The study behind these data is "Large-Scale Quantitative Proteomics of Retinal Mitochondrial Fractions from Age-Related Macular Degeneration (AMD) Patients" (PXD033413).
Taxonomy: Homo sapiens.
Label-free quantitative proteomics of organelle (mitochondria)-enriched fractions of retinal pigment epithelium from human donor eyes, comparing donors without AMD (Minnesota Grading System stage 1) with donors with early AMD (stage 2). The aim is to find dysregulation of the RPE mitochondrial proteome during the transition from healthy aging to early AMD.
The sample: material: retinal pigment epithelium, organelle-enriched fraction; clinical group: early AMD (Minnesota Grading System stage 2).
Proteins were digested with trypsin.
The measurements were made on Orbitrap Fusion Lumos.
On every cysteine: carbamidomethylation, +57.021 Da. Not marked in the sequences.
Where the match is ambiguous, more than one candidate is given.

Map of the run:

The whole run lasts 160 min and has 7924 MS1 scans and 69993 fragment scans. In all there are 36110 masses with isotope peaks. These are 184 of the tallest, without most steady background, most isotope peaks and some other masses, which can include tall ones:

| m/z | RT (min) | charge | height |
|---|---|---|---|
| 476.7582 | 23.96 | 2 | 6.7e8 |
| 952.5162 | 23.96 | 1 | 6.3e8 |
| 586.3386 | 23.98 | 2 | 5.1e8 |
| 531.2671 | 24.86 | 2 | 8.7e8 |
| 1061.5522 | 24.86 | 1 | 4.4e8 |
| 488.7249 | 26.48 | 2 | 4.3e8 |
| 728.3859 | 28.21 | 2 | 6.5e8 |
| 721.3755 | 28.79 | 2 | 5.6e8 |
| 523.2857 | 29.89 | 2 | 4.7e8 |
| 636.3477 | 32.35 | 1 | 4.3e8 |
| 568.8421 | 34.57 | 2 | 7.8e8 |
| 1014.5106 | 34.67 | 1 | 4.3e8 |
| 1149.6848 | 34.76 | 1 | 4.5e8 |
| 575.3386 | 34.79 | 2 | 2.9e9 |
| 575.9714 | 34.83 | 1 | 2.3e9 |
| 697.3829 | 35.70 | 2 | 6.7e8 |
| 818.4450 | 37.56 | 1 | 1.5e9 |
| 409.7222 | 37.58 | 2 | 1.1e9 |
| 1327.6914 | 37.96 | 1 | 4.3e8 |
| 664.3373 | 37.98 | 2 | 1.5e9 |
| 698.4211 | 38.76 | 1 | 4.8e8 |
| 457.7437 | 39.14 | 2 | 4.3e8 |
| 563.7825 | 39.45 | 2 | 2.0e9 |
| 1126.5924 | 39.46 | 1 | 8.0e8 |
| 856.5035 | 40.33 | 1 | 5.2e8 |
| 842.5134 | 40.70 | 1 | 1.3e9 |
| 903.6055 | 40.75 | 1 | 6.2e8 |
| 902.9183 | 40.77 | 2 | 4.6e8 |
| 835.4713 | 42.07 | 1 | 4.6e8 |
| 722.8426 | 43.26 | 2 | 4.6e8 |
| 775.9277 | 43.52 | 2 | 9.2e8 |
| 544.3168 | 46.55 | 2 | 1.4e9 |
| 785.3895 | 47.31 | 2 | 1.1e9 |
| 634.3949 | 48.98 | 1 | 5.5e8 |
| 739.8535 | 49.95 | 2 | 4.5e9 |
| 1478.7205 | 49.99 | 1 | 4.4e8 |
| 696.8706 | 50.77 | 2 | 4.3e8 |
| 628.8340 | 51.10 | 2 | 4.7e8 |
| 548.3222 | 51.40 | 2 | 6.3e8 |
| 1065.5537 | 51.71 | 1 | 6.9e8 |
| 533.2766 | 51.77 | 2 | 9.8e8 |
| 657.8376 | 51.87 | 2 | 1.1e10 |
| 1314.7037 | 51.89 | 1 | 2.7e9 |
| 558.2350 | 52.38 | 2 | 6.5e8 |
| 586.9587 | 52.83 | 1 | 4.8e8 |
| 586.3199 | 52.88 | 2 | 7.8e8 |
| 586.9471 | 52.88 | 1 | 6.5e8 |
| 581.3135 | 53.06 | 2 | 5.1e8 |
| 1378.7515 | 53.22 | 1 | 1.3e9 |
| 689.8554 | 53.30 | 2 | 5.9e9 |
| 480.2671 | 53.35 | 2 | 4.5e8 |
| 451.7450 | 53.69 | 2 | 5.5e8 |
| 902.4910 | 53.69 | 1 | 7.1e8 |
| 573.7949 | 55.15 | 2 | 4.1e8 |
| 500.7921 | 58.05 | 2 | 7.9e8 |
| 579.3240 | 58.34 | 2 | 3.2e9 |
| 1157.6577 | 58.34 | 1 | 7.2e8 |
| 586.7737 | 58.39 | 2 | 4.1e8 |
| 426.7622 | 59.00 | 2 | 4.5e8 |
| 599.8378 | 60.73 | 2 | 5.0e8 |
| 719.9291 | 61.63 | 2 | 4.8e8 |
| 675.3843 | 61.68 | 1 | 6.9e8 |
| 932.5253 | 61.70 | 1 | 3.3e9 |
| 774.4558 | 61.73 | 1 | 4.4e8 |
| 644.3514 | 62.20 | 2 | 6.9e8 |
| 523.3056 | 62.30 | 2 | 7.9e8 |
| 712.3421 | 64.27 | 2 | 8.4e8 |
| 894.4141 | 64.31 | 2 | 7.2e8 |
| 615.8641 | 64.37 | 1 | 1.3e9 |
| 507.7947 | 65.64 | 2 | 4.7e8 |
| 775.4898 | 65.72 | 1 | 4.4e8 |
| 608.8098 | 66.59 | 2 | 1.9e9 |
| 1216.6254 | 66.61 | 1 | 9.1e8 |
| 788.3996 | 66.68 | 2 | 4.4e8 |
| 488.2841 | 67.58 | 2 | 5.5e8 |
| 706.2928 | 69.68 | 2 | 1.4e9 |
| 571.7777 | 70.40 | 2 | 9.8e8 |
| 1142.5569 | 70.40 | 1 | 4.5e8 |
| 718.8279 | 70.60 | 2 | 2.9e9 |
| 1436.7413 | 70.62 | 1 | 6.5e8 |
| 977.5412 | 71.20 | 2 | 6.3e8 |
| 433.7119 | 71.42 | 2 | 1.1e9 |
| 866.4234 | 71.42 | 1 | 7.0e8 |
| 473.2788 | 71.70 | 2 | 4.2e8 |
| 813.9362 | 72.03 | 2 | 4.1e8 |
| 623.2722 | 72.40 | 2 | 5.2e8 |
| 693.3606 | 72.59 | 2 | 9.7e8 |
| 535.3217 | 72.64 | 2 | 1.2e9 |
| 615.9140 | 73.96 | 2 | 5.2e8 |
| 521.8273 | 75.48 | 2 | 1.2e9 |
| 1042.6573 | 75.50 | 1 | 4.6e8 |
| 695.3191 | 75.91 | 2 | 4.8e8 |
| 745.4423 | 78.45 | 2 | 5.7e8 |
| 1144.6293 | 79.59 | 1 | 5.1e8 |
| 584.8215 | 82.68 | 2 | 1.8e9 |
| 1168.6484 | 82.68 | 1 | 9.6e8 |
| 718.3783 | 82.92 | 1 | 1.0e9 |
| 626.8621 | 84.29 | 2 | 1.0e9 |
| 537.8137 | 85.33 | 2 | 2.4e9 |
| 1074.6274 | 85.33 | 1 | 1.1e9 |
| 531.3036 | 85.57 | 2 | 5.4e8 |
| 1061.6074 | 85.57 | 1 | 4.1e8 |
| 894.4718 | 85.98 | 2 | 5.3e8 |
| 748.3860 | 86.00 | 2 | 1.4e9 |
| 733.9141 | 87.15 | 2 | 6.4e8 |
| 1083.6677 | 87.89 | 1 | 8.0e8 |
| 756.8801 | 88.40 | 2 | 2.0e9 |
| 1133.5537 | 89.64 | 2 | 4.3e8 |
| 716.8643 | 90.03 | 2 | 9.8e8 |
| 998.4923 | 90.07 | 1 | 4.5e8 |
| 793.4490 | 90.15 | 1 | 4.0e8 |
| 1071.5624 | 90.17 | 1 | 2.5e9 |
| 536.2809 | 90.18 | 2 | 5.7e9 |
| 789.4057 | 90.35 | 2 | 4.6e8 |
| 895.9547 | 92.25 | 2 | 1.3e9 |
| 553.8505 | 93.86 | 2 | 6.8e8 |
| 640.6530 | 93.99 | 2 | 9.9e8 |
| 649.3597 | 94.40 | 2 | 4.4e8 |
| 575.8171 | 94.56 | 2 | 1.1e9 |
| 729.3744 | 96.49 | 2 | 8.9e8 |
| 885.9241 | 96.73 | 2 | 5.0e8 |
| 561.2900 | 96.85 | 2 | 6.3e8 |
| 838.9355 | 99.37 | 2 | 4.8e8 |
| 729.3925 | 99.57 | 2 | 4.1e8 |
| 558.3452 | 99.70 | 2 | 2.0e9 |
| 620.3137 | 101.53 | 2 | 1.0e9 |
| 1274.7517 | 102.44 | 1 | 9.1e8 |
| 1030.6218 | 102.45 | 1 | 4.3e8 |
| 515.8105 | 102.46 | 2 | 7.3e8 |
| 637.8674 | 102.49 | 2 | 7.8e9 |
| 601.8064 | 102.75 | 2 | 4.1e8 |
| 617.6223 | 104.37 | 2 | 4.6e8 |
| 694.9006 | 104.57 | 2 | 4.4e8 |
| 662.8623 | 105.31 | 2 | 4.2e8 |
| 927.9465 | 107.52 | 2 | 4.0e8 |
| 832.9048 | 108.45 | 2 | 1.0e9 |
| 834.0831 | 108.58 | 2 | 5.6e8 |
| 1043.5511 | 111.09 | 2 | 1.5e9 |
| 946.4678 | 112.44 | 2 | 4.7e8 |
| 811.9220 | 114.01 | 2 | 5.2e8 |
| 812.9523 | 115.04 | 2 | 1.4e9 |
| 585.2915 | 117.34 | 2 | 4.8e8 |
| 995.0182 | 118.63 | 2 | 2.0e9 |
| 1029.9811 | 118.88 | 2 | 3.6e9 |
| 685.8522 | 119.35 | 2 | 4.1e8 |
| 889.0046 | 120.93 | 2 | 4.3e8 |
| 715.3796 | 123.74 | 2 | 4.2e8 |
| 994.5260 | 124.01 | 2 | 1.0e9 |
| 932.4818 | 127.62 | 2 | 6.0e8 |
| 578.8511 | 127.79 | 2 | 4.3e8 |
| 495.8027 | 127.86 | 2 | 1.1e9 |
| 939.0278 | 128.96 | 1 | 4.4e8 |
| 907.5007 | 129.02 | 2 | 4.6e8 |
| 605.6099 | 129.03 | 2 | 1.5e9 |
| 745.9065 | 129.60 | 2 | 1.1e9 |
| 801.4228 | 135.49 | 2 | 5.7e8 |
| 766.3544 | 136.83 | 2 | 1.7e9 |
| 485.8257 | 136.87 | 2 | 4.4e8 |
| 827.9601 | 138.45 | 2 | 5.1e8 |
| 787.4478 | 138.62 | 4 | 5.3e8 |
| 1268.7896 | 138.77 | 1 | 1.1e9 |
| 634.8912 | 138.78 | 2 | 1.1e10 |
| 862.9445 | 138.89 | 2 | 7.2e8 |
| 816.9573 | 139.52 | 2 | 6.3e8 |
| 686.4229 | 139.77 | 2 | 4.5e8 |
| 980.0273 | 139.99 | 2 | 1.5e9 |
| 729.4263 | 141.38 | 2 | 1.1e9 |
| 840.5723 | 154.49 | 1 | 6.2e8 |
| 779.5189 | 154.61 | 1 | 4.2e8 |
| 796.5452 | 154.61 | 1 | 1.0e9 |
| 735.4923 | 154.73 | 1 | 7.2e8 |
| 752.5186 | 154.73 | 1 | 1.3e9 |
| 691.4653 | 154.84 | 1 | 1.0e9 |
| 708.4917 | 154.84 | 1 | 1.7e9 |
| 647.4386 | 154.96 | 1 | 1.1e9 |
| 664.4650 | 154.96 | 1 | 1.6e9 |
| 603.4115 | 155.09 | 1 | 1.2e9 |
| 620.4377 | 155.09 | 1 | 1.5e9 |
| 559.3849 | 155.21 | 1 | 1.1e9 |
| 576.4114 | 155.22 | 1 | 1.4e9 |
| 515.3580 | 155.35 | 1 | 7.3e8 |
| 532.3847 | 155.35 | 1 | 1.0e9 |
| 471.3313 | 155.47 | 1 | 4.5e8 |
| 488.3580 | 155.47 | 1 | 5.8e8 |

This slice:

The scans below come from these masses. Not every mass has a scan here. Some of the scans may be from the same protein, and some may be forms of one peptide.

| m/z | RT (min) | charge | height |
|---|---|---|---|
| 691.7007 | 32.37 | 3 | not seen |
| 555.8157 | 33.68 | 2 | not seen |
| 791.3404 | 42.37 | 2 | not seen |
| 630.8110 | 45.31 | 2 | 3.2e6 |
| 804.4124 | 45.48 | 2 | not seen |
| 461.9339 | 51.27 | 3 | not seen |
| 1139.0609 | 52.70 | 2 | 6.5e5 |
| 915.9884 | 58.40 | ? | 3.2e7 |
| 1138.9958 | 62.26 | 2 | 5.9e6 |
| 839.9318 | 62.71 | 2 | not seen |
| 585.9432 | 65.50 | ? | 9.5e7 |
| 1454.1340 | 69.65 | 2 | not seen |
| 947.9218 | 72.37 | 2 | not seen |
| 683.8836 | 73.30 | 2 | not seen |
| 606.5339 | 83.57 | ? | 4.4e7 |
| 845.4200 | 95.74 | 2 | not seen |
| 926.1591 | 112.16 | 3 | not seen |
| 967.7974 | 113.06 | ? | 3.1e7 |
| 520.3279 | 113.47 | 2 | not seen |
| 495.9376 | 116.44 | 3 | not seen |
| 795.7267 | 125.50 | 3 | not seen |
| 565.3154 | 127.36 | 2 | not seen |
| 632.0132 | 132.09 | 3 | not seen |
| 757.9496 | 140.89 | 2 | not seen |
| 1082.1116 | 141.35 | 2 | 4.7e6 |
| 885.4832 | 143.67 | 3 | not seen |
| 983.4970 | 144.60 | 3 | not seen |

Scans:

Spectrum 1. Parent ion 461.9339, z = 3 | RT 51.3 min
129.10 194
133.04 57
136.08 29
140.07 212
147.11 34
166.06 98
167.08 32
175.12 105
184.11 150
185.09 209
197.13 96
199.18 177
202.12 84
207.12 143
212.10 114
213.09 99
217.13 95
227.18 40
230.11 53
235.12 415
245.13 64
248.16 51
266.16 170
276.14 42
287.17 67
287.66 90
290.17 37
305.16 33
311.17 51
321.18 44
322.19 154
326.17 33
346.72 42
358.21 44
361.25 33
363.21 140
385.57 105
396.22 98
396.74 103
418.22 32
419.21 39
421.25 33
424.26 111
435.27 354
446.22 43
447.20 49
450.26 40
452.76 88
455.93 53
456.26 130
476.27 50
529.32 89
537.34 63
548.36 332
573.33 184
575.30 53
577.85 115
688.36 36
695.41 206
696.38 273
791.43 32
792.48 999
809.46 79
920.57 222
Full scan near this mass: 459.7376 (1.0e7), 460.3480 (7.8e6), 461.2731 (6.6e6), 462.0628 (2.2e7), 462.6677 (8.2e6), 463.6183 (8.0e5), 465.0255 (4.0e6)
Assignments: 175.12 = y1, 322.19 = y2, 435.27 = y3, 548.36 = y4, 792.48 = y6, 396.74 = y6++, 920.57 = y7, 529.32 = y8++, 577.85 = y9++, 385.57 = y9+++, 230.11 = b2, 305.16 = y2-NH3, 212.10 = b2-H2O, 213.09 = b2-NH3, 446.22 = b4-H2O, 447.20 = b4-NH3, 575.30 = b5-NH3, 287.66 = b5-H2O++, 202.12 = a2, 455.93 = prec-H2O+++, 456.26 = prec-NH3+++, 199.18 = int. LL-CO, 207.12 = int. PH-CO, 217.13 = int. PF-CO, 227.18 = int. LL, 235.12 = int. PH, 245.13 = int. PF, 266.16 = int. HK, 358.21 = int. PFL, 363.21 = int. PHK
Peptide: QTPHKPFLLFR, probability 0.99

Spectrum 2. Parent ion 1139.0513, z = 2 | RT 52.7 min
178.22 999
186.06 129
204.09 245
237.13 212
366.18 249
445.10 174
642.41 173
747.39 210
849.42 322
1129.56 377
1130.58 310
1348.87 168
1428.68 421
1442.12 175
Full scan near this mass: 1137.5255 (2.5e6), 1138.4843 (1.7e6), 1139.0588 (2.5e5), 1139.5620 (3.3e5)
Assignments: 747.39 = y7, 1129.56 = y11, 1428.68 = y14, 237.13 = b2, 366.18 = b3, 849.42 = b8
Peptide: VHELQGNAPSDPDAVSAEEALK, probability 0.60

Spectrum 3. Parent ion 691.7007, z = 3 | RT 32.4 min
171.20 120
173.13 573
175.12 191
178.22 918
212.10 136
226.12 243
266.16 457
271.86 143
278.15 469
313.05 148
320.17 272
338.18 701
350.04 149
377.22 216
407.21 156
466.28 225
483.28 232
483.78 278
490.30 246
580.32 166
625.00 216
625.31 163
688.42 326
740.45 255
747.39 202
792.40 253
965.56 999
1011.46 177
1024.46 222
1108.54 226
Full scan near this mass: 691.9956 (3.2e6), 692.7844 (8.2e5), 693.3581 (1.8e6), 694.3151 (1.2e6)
Assignments: 278.15 = y2, 377.22 = y3, 490.30 = y4, 740.45 = y6, 965.56 = y8, 483.28 = y8++, 747.39 = y13++, 625.00 = y16+++, 338.18 = b3, 466.28 = b4, 580.32 = b5, 1108.54 = b10, 792.40 = b14++, 320.17 = b3-H2O, 173.13 = a2, 212.10 = int. NP, 226.12 = int. PQ, 266.16 = int. HK, 688.42 = int. PQHLLV, 483.78 = y8++ 13C
Peptide: SIHKNPNTSEPQHLLVMK, probability 0.90

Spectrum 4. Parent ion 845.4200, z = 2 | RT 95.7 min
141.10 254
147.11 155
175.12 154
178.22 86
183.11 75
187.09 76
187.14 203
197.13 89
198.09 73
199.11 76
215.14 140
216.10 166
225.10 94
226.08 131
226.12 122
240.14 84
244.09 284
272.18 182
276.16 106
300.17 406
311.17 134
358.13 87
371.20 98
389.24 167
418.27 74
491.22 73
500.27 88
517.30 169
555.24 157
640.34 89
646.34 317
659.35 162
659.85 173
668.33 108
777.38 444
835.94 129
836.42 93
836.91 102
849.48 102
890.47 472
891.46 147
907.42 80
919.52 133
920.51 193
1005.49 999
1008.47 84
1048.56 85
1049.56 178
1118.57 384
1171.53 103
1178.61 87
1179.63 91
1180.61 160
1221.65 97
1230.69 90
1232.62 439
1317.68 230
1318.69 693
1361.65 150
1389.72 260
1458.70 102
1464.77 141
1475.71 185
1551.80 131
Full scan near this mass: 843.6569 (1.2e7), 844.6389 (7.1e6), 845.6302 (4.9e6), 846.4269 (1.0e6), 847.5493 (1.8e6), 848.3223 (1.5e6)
Assignments: 147.11 = y1, 276.16 = y2, 389.24 = y3, 517.30 = y4, 646.34 = y5, 777.38 = y6, 890.47 = y7, 1005.49 = y8, 1118.57 = y9, 1232.62 = y10, 1361.65 = y11, 1475.71 = y12, 215.14 = b2, 500.27 = y4-NH3, 1458.70 = y12-NH3, 197.13 = b2-H2O, 311.17 = b3-H2O, 555.24 = b5-NH3, 668.33 = b6-NH3, 187.14 = a2, 836.42 = prec-H2O++, 836.91 = prec-NH3++, 198.09 = int. TN-H2O, 216.10 = int. TN, 226.08 = int. NE-H2O, 244.09 = int. NE
Peptide: LTNENLDLMEQLEK, probability 0.99

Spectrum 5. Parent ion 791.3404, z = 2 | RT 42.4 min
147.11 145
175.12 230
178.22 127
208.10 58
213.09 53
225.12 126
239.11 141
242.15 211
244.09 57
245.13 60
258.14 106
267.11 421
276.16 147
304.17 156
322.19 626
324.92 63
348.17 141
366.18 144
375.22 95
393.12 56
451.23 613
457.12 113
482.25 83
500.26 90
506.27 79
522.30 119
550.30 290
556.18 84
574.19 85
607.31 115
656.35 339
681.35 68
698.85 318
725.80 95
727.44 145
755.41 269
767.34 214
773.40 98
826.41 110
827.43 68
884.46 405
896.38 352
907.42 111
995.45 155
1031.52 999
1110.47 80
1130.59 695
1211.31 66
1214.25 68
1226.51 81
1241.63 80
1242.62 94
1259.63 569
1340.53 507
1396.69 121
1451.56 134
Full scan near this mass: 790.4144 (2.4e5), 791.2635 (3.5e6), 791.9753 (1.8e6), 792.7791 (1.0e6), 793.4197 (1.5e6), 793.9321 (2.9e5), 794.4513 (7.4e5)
Assignments: 147.11 = y1, 276.16 = y2, 375.22 = y3, 506.27 = y4, 607.31 = y5, 767.34 = y6, 896.38 = y7, 995.45 = y8, 1110.47 = y9, 1340.53 = y11, 242.15 = b2, 258.14 = y2-H2O, 1451.56 = y12-NH3, 225.12 = b2-NH3, 393.12 = int. CTM
Peptide: IQDDDVECTMVEK, probability 0.99

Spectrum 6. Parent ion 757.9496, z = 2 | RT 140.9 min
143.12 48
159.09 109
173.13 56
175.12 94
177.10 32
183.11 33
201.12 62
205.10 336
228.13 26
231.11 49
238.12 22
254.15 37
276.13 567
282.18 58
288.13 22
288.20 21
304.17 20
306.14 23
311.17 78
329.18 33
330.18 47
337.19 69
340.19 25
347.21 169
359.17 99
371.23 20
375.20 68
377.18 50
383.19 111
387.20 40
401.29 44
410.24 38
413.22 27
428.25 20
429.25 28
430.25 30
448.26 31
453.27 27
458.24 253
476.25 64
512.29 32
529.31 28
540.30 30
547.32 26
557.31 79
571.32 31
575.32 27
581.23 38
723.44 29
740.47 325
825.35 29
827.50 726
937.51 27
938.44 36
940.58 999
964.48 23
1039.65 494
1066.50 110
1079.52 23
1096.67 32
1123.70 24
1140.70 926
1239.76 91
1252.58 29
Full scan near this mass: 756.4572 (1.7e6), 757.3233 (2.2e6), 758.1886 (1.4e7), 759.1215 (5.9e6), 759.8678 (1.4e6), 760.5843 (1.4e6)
Assignments: 175.12 = y1, 288.20 = y2, 401.29 = y3, 740.47 = y6, 827.50 = y7, 940.58 = y8, 1039.65 = y9, 1140.70 = y10, 1239.76 = y11, 205.10 = b2, 276.13 = b3, 375.20 = b4, 476.25 = b5, 575.32 = b6, 723.44 = y6-NH3, 458.24 = b5-H2O, 557.31 = b6-H2O, 177.10 = a2, 347.21 = a4, 448.26 = a5, 547.32 = a6, 173.13 = int. VT-CO, 183.11 = int. VT-H2O, 201.12 = int. VT, 228.13 = int. GAV, 329.18 = int. GAVT, 340.19 = int. PLE, 371.23 = int. AVTV, 453.27 = int. PLEL
Peptide: FGAVTVISPLELIR, probability 0.99

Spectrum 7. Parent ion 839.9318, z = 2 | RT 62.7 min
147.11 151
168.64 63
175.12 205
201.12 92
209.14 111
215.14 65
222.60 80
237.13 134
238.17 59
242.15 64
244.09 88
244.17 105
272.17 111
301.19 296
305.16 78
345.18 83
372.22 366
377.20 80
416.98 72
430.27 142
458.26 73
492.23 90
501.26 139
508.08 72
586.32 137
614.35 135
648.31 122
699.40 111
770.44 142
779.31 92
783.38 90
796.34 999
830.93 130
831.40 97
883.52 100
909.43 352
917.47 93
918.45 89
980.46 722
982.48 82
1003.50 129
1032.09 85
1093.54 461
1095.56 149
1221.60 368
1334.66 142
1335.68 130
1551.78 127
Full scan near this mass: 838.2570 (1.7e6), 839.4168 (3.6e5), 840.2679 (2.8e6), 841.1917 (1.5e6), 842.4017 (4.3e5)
Assignments: 175.12 = y1, 796.34 = y7, 909.43 = y8, 980.46 = y9, 1093.54 = y10, 1221.60 = y11, 345.18 = b3, 458.26 = b4, 586.32 = b5, 699.40 = b6, 770.44 = b7, 883.52 = b8, 779.31 = y7-NH3, 377.20 = b7-NH3++, 430.27 = a4, 830.93 = prec-H2O++, 242.15 = int. IQ
Peptide: KTDIQIALPSGCYGR, probability 0.99

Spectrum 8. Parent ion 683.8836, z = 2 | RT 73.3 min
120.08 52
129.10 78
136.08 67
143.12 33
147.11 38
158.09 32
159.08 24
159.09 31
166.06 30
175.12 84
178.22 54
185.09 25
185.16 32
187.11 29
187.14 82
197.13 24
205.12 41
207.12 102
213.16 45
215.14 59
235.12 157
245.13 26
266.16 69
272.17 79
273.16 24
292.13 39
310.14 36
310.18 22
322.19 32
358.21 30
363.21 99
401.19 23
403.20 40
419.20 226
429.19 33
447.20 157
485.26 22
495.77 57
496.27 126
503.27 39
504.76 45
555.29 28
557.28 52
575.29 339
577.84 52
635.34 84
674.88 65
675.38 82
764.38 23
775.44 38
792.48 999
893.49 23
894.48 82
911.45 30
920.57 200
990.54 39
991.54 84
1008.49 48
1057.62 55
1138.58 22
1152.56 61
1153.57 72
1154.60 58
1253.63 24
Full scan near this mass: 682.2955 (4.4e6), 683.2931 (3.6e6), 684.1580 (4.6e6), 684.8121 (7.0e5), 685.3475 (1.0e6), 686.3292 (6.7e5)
Relative to scan 1, this peptide measures about 17.03 Da lighter. Shared peaks include that scan's y1, y2, y6, y7 and y9++.
Assignments: 175.12 = y1, 322.19 = y2, 792.48 = y6, 920.57 = y7, 1057.62 = y8, 577.84 = y9++, 310.14 = b3, 447.20 = b4, 575.29 = b5, 158.09 = y1-NH3, 292.13 = b3-H2O, 429.19 = b4-H2O, 557.28 = b5-H2O, 185.09 = a2, 419.20 = a4, 674.88 = prec-H2O++, 675.38 = prec-NH3++, 207.12 = int. PH-CO, 235.12 = int. PH, 245.13 = int. PF, 266.16 = int. HK, 358.21 = int. PFL, 363.21 = int. PHK, 120.08 = imm F
Peptide: (pyro)-QTPHKPFLLFR, probability 0.99
Likely interfering peptide: ITSGPFEPDLYK [z=2] - 147.11 = y1, 215.14 = b2, 310.18 = y2, 635.34 = y5, 764.38 = y6, 911.45 = y7, 1152.56 = y10

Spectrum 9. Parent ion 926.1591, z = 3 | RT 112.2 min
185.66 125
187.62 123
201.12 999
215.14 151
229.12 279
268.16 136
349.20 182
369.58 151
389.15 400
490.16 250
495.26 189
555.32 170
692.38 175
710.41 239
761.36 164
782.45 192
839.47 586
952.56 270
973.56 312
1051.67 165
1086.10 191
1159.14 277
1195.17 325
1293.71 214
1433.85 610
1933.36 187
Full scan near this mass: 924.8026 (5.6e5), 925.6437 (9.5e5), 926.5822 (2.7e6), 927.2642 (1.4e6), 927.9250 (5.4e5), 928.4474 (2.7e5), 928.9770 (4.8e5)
Assignments: 555.32 = y5, 782.45 = y7, 839.47 = y8, 952.56 = y9, 1433.85 = y14, 973.56 = y19++, 1159.14 = y22++, 229.12 = b2, 389.15 = b3, 1086.10 = y21-NH3++, 201.12 = a2, 215.14 = int. TL, 268.16 = int. PAV
Peptide: DICAEELGNNVKPAVTLLGNIHAVTK, probability 0.90

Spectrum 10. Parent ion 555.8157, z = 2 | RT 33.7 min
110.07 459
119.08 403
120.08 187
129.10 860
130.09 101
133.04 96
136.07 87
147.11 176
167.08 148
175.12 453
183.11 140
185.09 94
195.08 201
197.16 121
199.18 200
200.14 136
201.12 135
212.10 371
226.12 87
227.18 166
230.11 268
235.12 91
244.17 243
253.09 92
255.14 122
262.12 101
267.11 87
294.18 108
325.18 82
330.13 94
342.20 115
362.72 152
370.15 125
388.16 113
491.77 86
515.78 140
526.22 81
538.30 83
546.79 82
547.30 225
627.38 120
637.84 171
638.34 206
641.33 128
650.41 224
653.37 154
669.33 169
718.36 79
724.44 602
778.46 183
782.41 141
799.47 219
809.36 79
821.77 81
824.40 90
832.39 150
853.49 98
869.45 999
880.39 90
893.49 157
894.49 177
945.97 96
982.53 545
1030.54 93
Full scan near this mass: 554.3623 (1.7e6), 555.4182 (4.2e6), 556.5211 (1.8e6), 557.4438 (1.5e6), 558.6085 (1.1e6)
Assignments: 175.12 = y1, 669.33 = y5, 782.41 = y6, 869.45 = y7, 982.53 = y8, 491.77 = y8++, 799.47 = b7, 547.30 = prec-NH3++, 110.07 = imm H
Peptide: KLSLDELHR, probability 0.99

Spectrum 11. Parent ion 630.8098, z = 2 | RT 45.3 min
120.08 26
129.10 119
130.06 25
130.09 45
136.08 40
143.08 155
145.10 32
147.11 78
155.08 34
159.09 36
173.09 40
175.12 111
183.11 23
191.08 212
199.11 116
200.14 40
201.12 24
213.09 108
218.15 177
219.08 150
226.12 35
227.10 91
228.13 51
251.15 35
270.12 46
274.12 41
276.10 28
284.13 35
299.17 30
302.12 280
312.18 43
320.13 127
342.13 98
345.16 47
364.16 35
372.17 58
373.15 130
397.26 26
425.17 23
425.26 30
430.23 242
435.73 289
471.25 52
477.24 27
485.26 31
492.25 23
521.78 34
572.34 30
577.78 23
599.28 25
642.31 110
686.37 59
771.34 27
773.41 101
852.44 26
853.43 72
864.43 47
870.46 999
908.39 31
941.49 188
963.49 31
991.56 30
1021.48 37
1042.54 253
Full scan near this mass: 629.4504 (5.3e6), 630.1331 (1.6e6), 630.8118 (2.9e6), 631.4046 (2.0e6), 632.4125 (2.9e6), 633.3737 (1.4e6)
Assignments: 175.12 = y1, 312.18 = y2, 425.26 = y3, 572.34 = y4, 686.37 = y5, 773.41 = y6, 870.46 = y7, 435.73 = y7++, 941.49 = y8, 471.25 = y8++, 1042.54 = y9, 521.78 = y9++, 219.08 = b2, 320.13 = b3, 852.44 = y7-H2O, 853.43 = y7-NH3, 302.12 = b3-H2O, 373.15 = b4-H2O, 191.08 = a2, 145.10 = int. TA-CO, 155.08 = int. TA-H2O, 173.09 = int. TA, 251.15 = int. LH, 120.08 = imm F
Peptide: SMTAPSNFLHR, probability 0.99

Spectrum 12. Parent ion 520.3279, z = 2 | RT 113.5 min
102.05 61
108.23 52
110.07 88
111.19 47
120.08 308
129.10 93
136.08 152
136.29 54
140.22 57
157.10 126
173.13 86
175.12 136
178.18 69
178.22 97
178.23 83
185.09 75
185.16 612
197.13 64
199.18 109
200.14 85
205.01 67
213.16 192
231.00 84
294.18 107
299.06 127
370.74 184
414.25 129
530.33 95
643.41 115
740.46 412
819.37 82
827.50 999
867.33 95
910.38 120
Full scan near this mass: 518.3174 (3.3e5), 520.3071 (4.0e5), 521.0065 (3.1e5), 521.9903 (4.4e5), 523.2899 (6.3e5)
Relative to scan 6, the neutral mass is about 475.24 Da lighter. Shared peaks include that scan's y1, y6 and y7.
Assignments: 175.12 = y1, 530.33 = y4, 643.41 = y5, 740.46 = y6, 370.74 = y6++, 827.50 = y7, 414.25 = y7++, 213.16 = b2, 185.16 = a2, 157.10 = int. SP-CO, 185.09 = int. SP, 102.05 = imm E
Peptide: VISPLELIR, probability 0.99

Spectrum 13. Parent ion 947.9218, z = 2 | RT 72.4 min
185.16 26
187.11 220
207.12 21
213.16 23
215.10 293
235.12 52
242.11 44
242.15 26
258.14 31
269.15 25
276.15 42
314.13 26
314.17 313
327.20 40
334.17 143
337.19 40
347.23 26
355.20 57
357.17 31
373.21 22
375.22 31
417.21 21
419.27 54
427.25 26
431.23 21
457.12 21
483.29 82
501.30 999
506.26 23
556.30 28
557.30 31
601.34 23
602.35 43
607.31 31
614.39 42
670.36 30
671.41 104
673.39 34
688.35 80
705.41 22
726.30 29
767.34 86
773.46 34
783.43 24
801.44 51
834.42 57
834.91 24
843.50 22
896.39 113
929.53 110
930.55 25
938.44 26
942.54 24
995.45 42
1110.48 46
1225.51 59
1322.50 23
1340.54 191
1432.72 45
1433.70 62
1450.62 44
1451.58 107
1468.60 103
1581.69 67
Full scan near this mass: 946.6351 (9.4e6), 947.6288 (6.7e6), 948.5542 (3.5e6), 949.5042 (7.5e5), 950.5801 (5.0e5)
Compared with scan 5, the neutral mass is about 313.16 Da heavier. Shared peaks include that scan's y3, y4, y5, y6, y7, y8, y9 and y11.
Assignments: 276.15 = y2, 375.22 = y3, 506.26 = y4, 607.31 = y5, 767.34 = y6, 896.39 = y7, 995.45 = y8, 1110.48 = y9, 1225.51 = y10, 1340.54 = y11, 1468.60 = y12, 1581.69 = y13, 215.10 = b2, 314.17 = b3, 427.25 = b4, 258.14 = y2-H2O, 1322.50 = y11-H2O, 1451.58 = y12-NH3, 726.30 = y12-NH3++, 187.11 = a2, 185.16 = int. VI-CO, 213.16 = int. VI, 242.15 = int. IQ, 357.17 = int. IQD
Peptide: DVVIQDDDVECTMVEK, probability 0.99

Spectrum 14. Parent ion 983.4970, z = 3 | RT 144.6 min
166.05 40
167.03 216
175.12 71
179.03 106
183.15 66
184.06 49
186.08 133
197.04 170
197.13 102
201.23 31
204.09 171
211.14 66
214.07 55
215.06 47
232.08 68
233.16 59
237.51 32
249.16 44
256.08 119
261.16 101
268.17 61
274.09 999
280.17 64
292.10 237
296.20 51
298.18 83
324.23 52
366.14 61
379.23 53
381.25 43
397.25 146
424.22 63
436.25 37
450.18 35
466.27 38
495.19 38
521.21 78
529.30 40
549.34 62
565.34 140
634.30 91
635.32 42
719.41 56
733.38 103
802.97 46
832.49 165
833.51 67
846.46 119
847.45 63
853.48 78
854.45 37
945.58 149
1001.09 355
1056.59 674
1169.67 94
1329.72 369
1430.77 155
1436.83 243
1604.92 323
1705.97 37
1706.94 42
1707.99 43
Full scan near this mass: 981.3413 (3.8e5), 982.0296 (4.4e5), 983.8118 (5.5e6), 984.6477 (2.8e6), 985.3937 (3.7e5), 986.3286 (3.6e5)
Assignments: 175.12 = y1, 450.18 = y3, 521.21 = y4, 634.30 = y5, 733.38 = y6, 846.46 = y7, 1056.59 = y9, 1169.67 = y10, 1436.83 = y13, 1604.92 = y15, 802.97 = y15++, 1705.97 = y16, 853.48 = y16++, 197.13 = b2, 296.20 = b3, 397.25 = b4, 565.34 = b6, 832.49 = b9, 945.58 = b10, 379.23 = b4-H2O, 186.08 = oxonium HexNAc-H2O, 204.09 = oxonium HexNAc, 274.09 = oxonium NeuAc-H2O, 292.10 = oxonium NeuAc, 366.14 = oxonium HexHexNAc, 1001.09 = Y0++, 183.15 = int. IP-CO, 211.14 = int. IP, 268.17 = int. PAV, 280.17 = int. PVT-H2O, 298.18 = int. PVT, 324.23 = int. IPI, 381.25 = int. PAVI, 436.25 = int. PAPAV, 466.27 = int. PVTPA, 549.34 = int. PAPAVI
Peptide: VPVT(O-HexNAc1Hex1NeuAc2)PAPAVIPILVIACDR, probability 0.90

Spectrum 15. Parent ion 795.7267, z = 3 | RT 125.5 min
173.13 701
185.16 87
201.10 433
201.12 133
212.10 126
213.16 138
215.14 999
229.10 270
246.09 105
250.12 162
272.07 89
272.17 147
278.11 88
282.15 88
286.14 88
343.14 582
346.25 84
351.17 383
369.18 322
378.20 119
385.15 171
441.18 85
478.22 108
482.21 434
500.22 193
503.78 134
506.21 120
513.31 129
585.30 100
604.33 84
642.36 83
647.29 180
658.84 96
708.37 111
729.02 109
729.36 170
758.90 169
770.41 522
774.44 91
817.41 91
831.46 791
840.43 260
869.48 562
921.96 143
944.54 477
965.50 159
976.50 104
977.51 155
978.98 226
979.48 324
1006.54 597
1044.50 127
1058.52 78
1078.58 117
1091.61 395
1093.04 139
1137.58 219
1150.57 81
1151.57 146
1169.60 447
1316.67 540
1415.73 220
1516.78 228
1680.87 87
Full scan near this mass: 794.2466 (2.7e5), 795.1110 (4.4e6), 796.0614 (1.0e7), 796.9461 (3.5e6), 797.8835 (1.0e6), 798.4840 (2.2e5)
Assignments: 272.17 = y2, 513.31 = y4, 642.36 = y5, 770.41 = y6, 869.48 = y7, 1006.54 = y8, 503.78 = y8++, 1169.60 = y9, 585.30 = y9++, 1316.67 = y10, 658.84 = y10++, 1415.73 = y11, 708.37 = y11++, 1516.78 = y12, 758.90 = y12++, 840.43 = y13++, 921.96 = y14++, 978.98 = y15++, 1044.50 = y16++, 1093.04 = y17++, 729.02 = y17+++, 201.12 = b2, 173.13 = a2, 343.14 = int. PMN, 441.18 = int. NYY, 506.21 = int. PMNY, 729.36 = y17+++ 13C, 979.48 = y15++ 13C
Peptide: SLPMNYYTVFYHVQEQLPR, probability 0.99

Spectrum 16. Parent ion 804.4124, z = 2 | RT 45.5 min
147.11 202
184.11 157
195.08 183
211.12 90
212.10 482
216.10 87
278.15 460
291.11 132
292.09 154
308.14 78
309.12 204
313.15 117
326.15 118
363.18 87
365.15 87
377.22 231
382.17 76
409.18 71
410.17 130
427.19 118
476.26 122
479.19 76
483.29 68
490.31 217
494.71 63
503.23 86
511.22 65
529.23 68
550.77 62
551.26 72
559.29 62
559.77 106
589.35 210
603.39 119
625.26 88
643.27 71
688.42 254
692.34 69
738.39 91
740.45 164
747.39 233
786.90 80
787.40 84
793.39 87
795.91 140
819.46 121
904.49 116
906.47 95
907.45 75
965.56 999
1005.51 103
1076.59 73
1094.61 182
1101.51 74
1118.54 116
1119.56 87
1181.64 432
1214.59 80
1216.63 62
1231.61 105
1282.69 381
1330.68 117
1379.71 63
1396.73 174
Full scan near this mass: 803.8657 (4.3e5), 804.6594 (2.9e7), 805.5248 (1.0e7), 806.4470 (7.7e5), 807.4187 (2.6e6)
Compared with scan 3, this peptide measures about 465.27 Da lighter. The peaks in common include that scan's y2, y3, y4, y6, y8, y8++ and y13++. Moved by the same mass, divided by the ion's charge: that scan's b10 to 643.27 (b6 here), b14++ to 559.77 (b10++ here).
Assignments: 147.11 = y1, 278.15 = y2, 377.22 = y3, 490.31 = y4, 603.39 = y5, 740.45 = y6, 965.56 = y8, 483.29 = y8++, 1094.61 = y9, 1181.64 = y10, 1282.69 = y11, 1396.73 = y12, 747.39 = y13++, 212.10 = b2, 326.15 = b3, 427.19 = b4, 643.27 = b6, 503.23 = b9++, 559.77 = b10++, 1231.61 = b11, 1330.68 = b12, 1076.59 = y9-H2O, 1379.71 = y12-NH3, 738.39 = y13-H2O++, 195.08 = b2-NH3, 308.14 = b3-H2O, 309.12 = b3-NH3, 409.18 = b4-H2O, 410.17 = b4-NH3, 625.26 = b6-H2O, 494.71 = b9-NH3++, 550.77 = b10-H2O++, 551.26 = b10-NH3++, 1214.59 = b11-NH3, 184.11 = a2, 795.91 = prec-NH3++, 216.10 = int. NT, 313.15 = int. PNT, 363.18 = int. PQH, 476.26 = int. PQHL, 529.23 = int. PNTSE, 589.35 = int. PQHLL, 688.42 = int. PQHLLV
Peptide: NPNTSEPQHLLVMK, probability 0.99

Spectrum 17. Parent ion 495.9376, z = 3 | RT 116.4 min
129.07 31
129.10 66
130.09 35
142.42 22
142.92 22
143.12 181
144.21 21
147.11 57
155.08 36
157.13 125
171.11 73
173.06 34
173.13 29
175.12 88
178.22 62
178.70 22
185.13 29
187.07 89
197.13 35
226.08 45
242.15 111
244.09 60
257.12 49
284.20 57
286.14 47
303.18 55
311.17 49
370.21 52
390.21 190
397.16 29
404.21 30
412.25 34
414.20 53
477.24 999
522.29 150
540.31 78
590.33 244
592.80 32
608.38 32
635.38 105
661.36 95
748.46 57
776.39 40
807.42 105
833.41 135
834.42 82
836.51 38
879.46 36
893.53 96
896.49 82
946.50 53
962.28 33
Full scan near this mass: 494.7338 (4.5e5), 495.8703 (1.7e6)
Assignments: 175.12 = y1, 303.18 = y2, 390.21 = y3, 477.24 = y4, 590.33 = y5, 661.36 = y6, 776.39 = y7, 833.41 = y8, 946.50 = y9, 171.11 = b2, 284.20 = b3, 412.25 = b4, 540.31 = b5, 896.49 = b9, 592.80 = y11-H2O++, 522.29 = b5-H2O, 635.38 = b6-H2O, 879.46 = b9-NH3, 143.12 = a2, 157.13 = int. AL-CO, 173.06 = int. GD, 185.13 = int. AL, 187.07 = int. DA, 242.15 = int. LQ, 244.09 = int. GDA, 257.12 = int. QQ, 370.21 = int. LQQ, 414.20 = int. QIGD
Peptide: GLLQQIGDALSSQR, probability 0.99

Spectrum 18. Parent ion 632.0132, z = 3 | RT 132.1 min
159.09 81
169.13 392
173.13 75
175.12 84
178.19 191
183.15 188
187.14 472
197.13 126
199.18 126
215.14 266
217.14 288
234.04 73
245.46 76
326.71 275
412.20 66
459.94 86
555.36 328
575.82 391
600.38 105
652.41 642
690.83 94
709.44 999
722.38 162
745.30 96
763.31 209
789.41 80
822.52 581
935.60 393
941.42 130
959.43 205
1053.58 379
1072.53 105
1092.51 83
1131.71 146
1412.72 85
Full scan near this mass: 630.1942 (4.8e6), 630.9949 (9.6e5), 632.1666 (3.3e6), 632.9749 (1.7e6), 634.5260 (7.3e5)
Assignments: 175.12 = y1, 555.36 = y5, 652.41 = y6, 326.71 = y6++, 709.44 = y7, 822.52 = y8, 935.60 = y9, 215.14 = b2, 763.31 = b6, 959.43 = b8, 197.13 = b2-H2O, 745.30 = b6-H2O, 941.42 = b8-H2O, 187.14 = a2
Peptide: TIVECCPVLLGPPLLGR, probability 0.99

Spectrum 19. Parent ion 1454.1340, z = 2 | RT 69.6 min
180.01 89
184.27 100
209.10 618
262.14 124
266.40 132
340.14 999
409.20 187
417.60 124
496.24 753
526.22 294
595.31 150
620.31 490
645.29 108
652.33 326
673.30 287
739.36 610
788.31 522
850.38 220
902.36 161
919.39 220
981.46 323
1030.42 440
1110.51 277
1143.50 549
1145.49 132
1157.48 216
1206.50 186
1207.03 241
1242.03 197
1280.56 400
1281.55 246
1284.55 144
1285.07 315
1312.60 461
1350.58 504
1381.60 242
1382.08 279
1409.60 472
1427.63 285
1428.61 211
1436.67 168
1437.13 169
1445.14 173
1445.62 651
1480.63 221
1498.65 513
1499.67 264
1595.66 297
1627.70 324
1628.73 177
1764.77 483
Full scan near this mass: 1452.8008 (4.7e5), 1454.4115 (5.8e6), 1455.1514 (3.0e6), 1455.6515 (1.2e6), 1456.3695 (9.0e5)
Assignments: 262.14 = y2, 409.20 = y3, 496.24 = y4, 595.31 = y5, 652.33 = y6, 739.36 = y7, 981.46 = y9, 1110.51 = y10, 1312.60 = y12, 1427.63 = y13, 1498.65 = y14, 1627.70 = y15, 1764.77 = y16, 1284.55 = y22++, 209.10 = b2, 340.14 = b3, 526.22 = b4, 788.31 = b6, 902.36 = b7, 1030.42 = b8, 1143.50 = b9, 1280.56 = b10, 1409.60 = b11, 1480.63 = b12, 1595.66 = b13, 1206.50 = b21++, 850.38 = y8-NH3, 1445.14 = prec-H2O++, 1445.62 = prec-NH3++
Peptide: AHMWFDNQIHEADTTENQSGVSFDK, probability 0.99

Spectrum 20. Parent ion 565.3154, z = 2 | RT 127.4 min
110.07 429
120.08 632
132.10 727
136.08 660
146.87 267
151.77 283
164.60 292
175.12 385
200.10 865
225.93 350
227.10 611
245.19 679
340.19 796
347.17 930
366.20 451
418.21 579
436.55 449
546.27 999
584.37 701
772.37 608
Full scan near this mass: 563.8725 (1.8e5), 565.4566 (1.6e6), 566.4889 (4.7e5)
Assignments: 132.10 = y1, 245.19 = y2, 584.37 = y5, 200.10 = b2, 347.17 = b3, 418.21 = b4, 546.27 = b5, 227.10 = int. PE, 340.19 = int. PEI, 120.08 = imm F
Peptide: AQFAQPEILI, probability 0.99

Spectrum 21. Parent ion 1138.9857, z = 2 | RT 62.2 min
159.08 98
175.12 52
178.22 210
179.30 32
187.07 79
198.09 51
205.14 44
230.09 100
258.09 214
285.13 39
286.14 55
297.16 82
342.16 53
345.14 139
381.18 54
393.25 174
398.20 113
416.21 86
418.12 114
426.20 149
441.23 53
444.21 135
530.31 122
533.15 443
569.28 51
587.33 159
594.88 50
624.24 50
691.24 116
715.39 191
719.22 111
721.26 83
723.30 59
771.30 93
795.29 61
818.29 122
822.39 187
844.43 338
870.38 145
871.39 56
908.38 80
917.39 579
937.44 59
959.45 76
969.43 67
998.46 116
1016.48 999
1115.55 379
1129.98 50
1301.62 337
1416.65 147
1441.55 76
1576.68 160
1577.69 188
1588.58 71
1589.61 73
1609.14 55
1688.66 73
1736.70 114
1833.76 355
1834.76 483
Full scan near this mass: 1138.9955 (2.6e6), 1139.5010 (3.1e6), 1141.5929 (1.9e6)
Assignments: 393.25 = y3, 530.31 = y4, 587.33 = y5, 715.39 = y7, 844.43 = y8, 959.45 = y9, 1016.48 = y10, 1115.55 = y11, 1301.62 = y12, 1416.65 = y13, 1576.68 = y14, 1736.70 = y15, 1833.76 = y16, 917.39 = y16++, 444.21 = b5, 998.46 = y10-H2O, 908.38 = y16-H2O++, 297.16 = b4-H2O, 426.20 = b5-H2O, 416.21 = a5, 1129.98 = prec-H2O++, 159.08 = int. GT, 187.07 = int. GE, 230.09 = int. PC-CO, 258.09 = int. PC, 285.13 = int. HF, 345.14 = int. GTGE, 418.12 = int. PCC, 441.23 = int. GHFV, 533.15 = int. PCCD, 818.29 = int. PCCDWV, 1577.69 = y14 13C, 1834.76 = y16 13C
Peptide: VGTGEPCCDWVGDEGAGHFVK, probability 0.99

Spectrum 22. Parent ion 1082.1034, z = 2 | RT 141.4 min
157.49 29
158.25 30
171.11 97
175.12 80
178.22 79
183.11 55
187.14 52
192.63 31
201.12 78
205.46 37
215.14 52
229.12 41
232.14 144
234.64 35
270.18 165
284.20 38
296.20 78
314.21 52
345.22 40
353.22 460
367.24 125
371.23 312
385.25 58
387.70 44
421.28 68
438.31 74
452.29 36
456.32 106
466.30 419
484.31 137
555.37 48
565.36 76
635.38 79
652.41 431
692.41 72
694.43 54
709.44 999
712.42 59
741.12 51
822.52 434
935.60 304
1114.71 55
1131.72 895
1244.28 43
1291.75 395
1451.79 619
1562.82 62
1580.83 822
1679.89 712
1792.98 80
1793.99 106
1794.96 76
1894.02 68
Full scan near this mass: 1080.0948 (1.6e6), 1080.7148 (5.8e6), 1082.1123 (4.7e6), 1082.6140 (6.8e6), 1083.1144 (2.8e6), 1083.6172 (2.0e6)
Compared with scan 18, the neutral mass is about 269.17 Da heavier. The peaks in common include scan 18's y1, y6, y7, y8 and y9. Shifted by that mass: scan 18's b2 to 484.31 (b5 here).
Assignments: 175.12 = y1, 232.14 = y2, 345.22 = y3, 652.41 = y6, 709.44 = y7, 822.52 = y8, 935.60 = y9, 1131.72 = y11, 1291.75 = y12, 1451.79 = y13, 1580.83 = y14, 1679.89 = y15, 1792.98 = y16, 1894.02 = y17, 171.11 = b2, 270.18 = b3, 371.23 = b4, 484.31 = b5, 712.42 = b7, 635.38 = y6-NH3, 692.41 = y7-NH3, 1562.82 = y14-H2O, 353.22 = b4-H2O, 466.30 = b5-H2O, 565.36 = b6-H2O, 456.32 = a5, 183.11 = int. VT-H2O, 187.14 = int. TI-CO, 201.12 = int. VT, 215.14 = int. TI, 229.12 = int. VE, 284.20 = int. LLG, 296.20 = int. LVT-H2O, 314.21 = int. LVT, 421.28 = int. PPLL, 1793.99 = y16 13C
Peptide: GLVTIVECCPVLLGPPLLGR, probability 0.99

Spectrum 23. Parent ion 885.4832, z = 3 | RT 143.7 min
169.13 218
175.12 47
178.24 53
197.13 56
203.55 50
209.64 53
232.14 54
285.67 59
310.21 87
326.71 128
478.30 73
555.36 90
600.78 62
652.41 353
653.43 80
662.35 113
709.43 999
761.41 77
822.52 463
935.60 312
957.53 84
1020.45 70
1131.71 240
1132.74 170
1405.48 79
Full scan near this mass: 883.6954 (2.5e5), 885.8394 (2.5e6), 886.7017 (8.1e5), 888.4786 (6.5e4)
Compared with scan 22, the neutral mass is about 491.24 Da heavier. Recurring here: that scan's y1, y2, y6, y7, y8, y9 and y11. Moved by the same mass: scan 22's b2 to 662.35 (b7 here), b3 to 761.41 (b8 here).
Assignments: 175.12 = y1, 232.14 = y2, 555.36 = y5, 652.41 = y6, 326.71 = y6++, 709.43 = y7, 822.52 = y8, 935.60 = y9, 1131.71 = y11, 662.35 = b7, 761.41 = b8, 957.53 = b10-H2O, 169.13 = int. PV-CO, 197.13 = int. PV, 310.21 = int. PVL, 478.30 = int. PPLLG
Peptide: FSSAVGLVTIVECCPVLLGPPLLGR, probability 0.90

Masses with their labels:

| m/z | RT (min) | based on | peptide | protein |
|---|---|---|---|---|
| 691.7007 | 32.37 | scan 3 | SIHKNPNTSEPQHLLVMK | ATP1A1 |
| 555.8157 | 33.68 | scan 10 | KLSLDELHR | ATP1A1 |
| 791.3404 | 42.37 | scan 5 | IQDDDVECTMVEK | PRKCB (or a close relative) |
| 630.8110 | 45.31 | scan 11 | SMTAPSNFLHR | HSDL1 |
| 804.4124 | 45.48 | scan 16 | NPNTSEPQHLLVMK | ATP1A1 |
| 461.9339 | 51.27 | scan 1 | QTPHKPFLLFR | SLC27A2 |
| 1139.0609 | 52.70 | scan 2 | VHELQGNAPSDPDAVSAEEALK (uncertain) | ELP1, if the peptide is right |
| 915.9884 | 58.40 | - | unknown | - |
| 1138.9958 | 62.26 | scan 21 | VGTGEPCCDWVGDEGAGHFVK | PGD |
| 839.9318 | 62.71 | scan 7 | KTDIQIALPSGCYGR | DUT |
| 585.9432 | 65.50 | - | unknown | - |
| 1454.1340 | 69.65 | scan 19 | AHMWFDNQIHEADTTENQSGVSFDK | ATP1A1 |
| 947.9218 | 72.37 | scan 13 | DVVIQDDDVECTMVEK | PRKCB (or a close relative) |
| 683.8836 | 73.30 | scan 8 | (pyro)-QTPHKPFLLFR | SLC27A2 |
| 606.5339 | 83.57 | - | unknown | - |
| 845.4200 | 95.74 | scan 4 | LTNENLDLMEQLEK | MYO5A |
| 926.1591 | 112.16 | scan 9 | DICAEELGNNVKPAVTLLGNIHAVTK | HACL1 |
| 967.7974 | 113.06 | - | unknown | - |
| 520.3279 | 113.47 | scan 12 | VISPLELIR | SLC25A40 |
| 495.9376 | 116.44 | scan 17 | GLLQQIGDALSSQR | MGAT1 |
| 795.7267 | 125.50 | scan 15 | SLPMNYYTVFYHVQEQLPR | HACL1 |
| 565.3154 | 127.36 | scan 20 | AQFAQPEILI | ECHS1 |
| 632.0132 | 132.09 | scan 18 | TIVECCPVLLGPPLLGR | SLC16A1 |
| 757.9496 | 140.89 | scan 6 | FGAVTVISPLELIR | SLC25A40 |
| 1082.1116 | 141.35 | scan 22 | GLVTIVECCPVLLGPPLLGR | SLC16A1 |
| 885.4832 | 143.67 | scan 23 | FSSAVGLVTIVECCPVLLGPPLLGR | SLC16A1 |
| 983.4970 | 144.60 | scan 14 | VPVT(O-HexNAc1Hex1NeuAc2)PAPAVIPILVIACDR | MGAT1 |

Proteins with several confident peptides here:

- Scans 3, 10, 16 and 19: 4 peptides of Sodium/potassium-transporting ATPase subunit alpha-1 (ATP1A1, P05023). These scans cover residues 45-53, 389-413 and 491-508 of its 1023 residues.
- Scans 5 and 13: 2 peptides of Protein kinase C beta type (PRKCB, P05771). These scans cover residues 376-391 of its 671 residues. Each could also come from a close relative.
- Scans 6 and 12: 2 peptides of Mitochondrial glutathione transporter SLC25A40 (SLC25A40, Q8TBP6). These scans cover residues 153-166 of its 338 residues.
- Scans 9 and 15: 2 peptides of 2-hydroxyacyl-CoA lyase 1 (HACL1, Q9UJ83). These scans cover residues 305-330 and 372-390 of its 578 residues.
- Scans 14 and 17: 2 peptides of Alpha-1,3-mannosyl-glycoprotein 2-beta-N-acetylglucosaminyltransferase (MGAT1, P26572). These scans cover residues 70-83 and 97-115 of its 445 residues.
- Scans 18, 22 and 23: 3 peptides of Monocarboxylate transporter 1 (SLC16A1, P53985). These scans cover residues 387-411 of its 500 residues.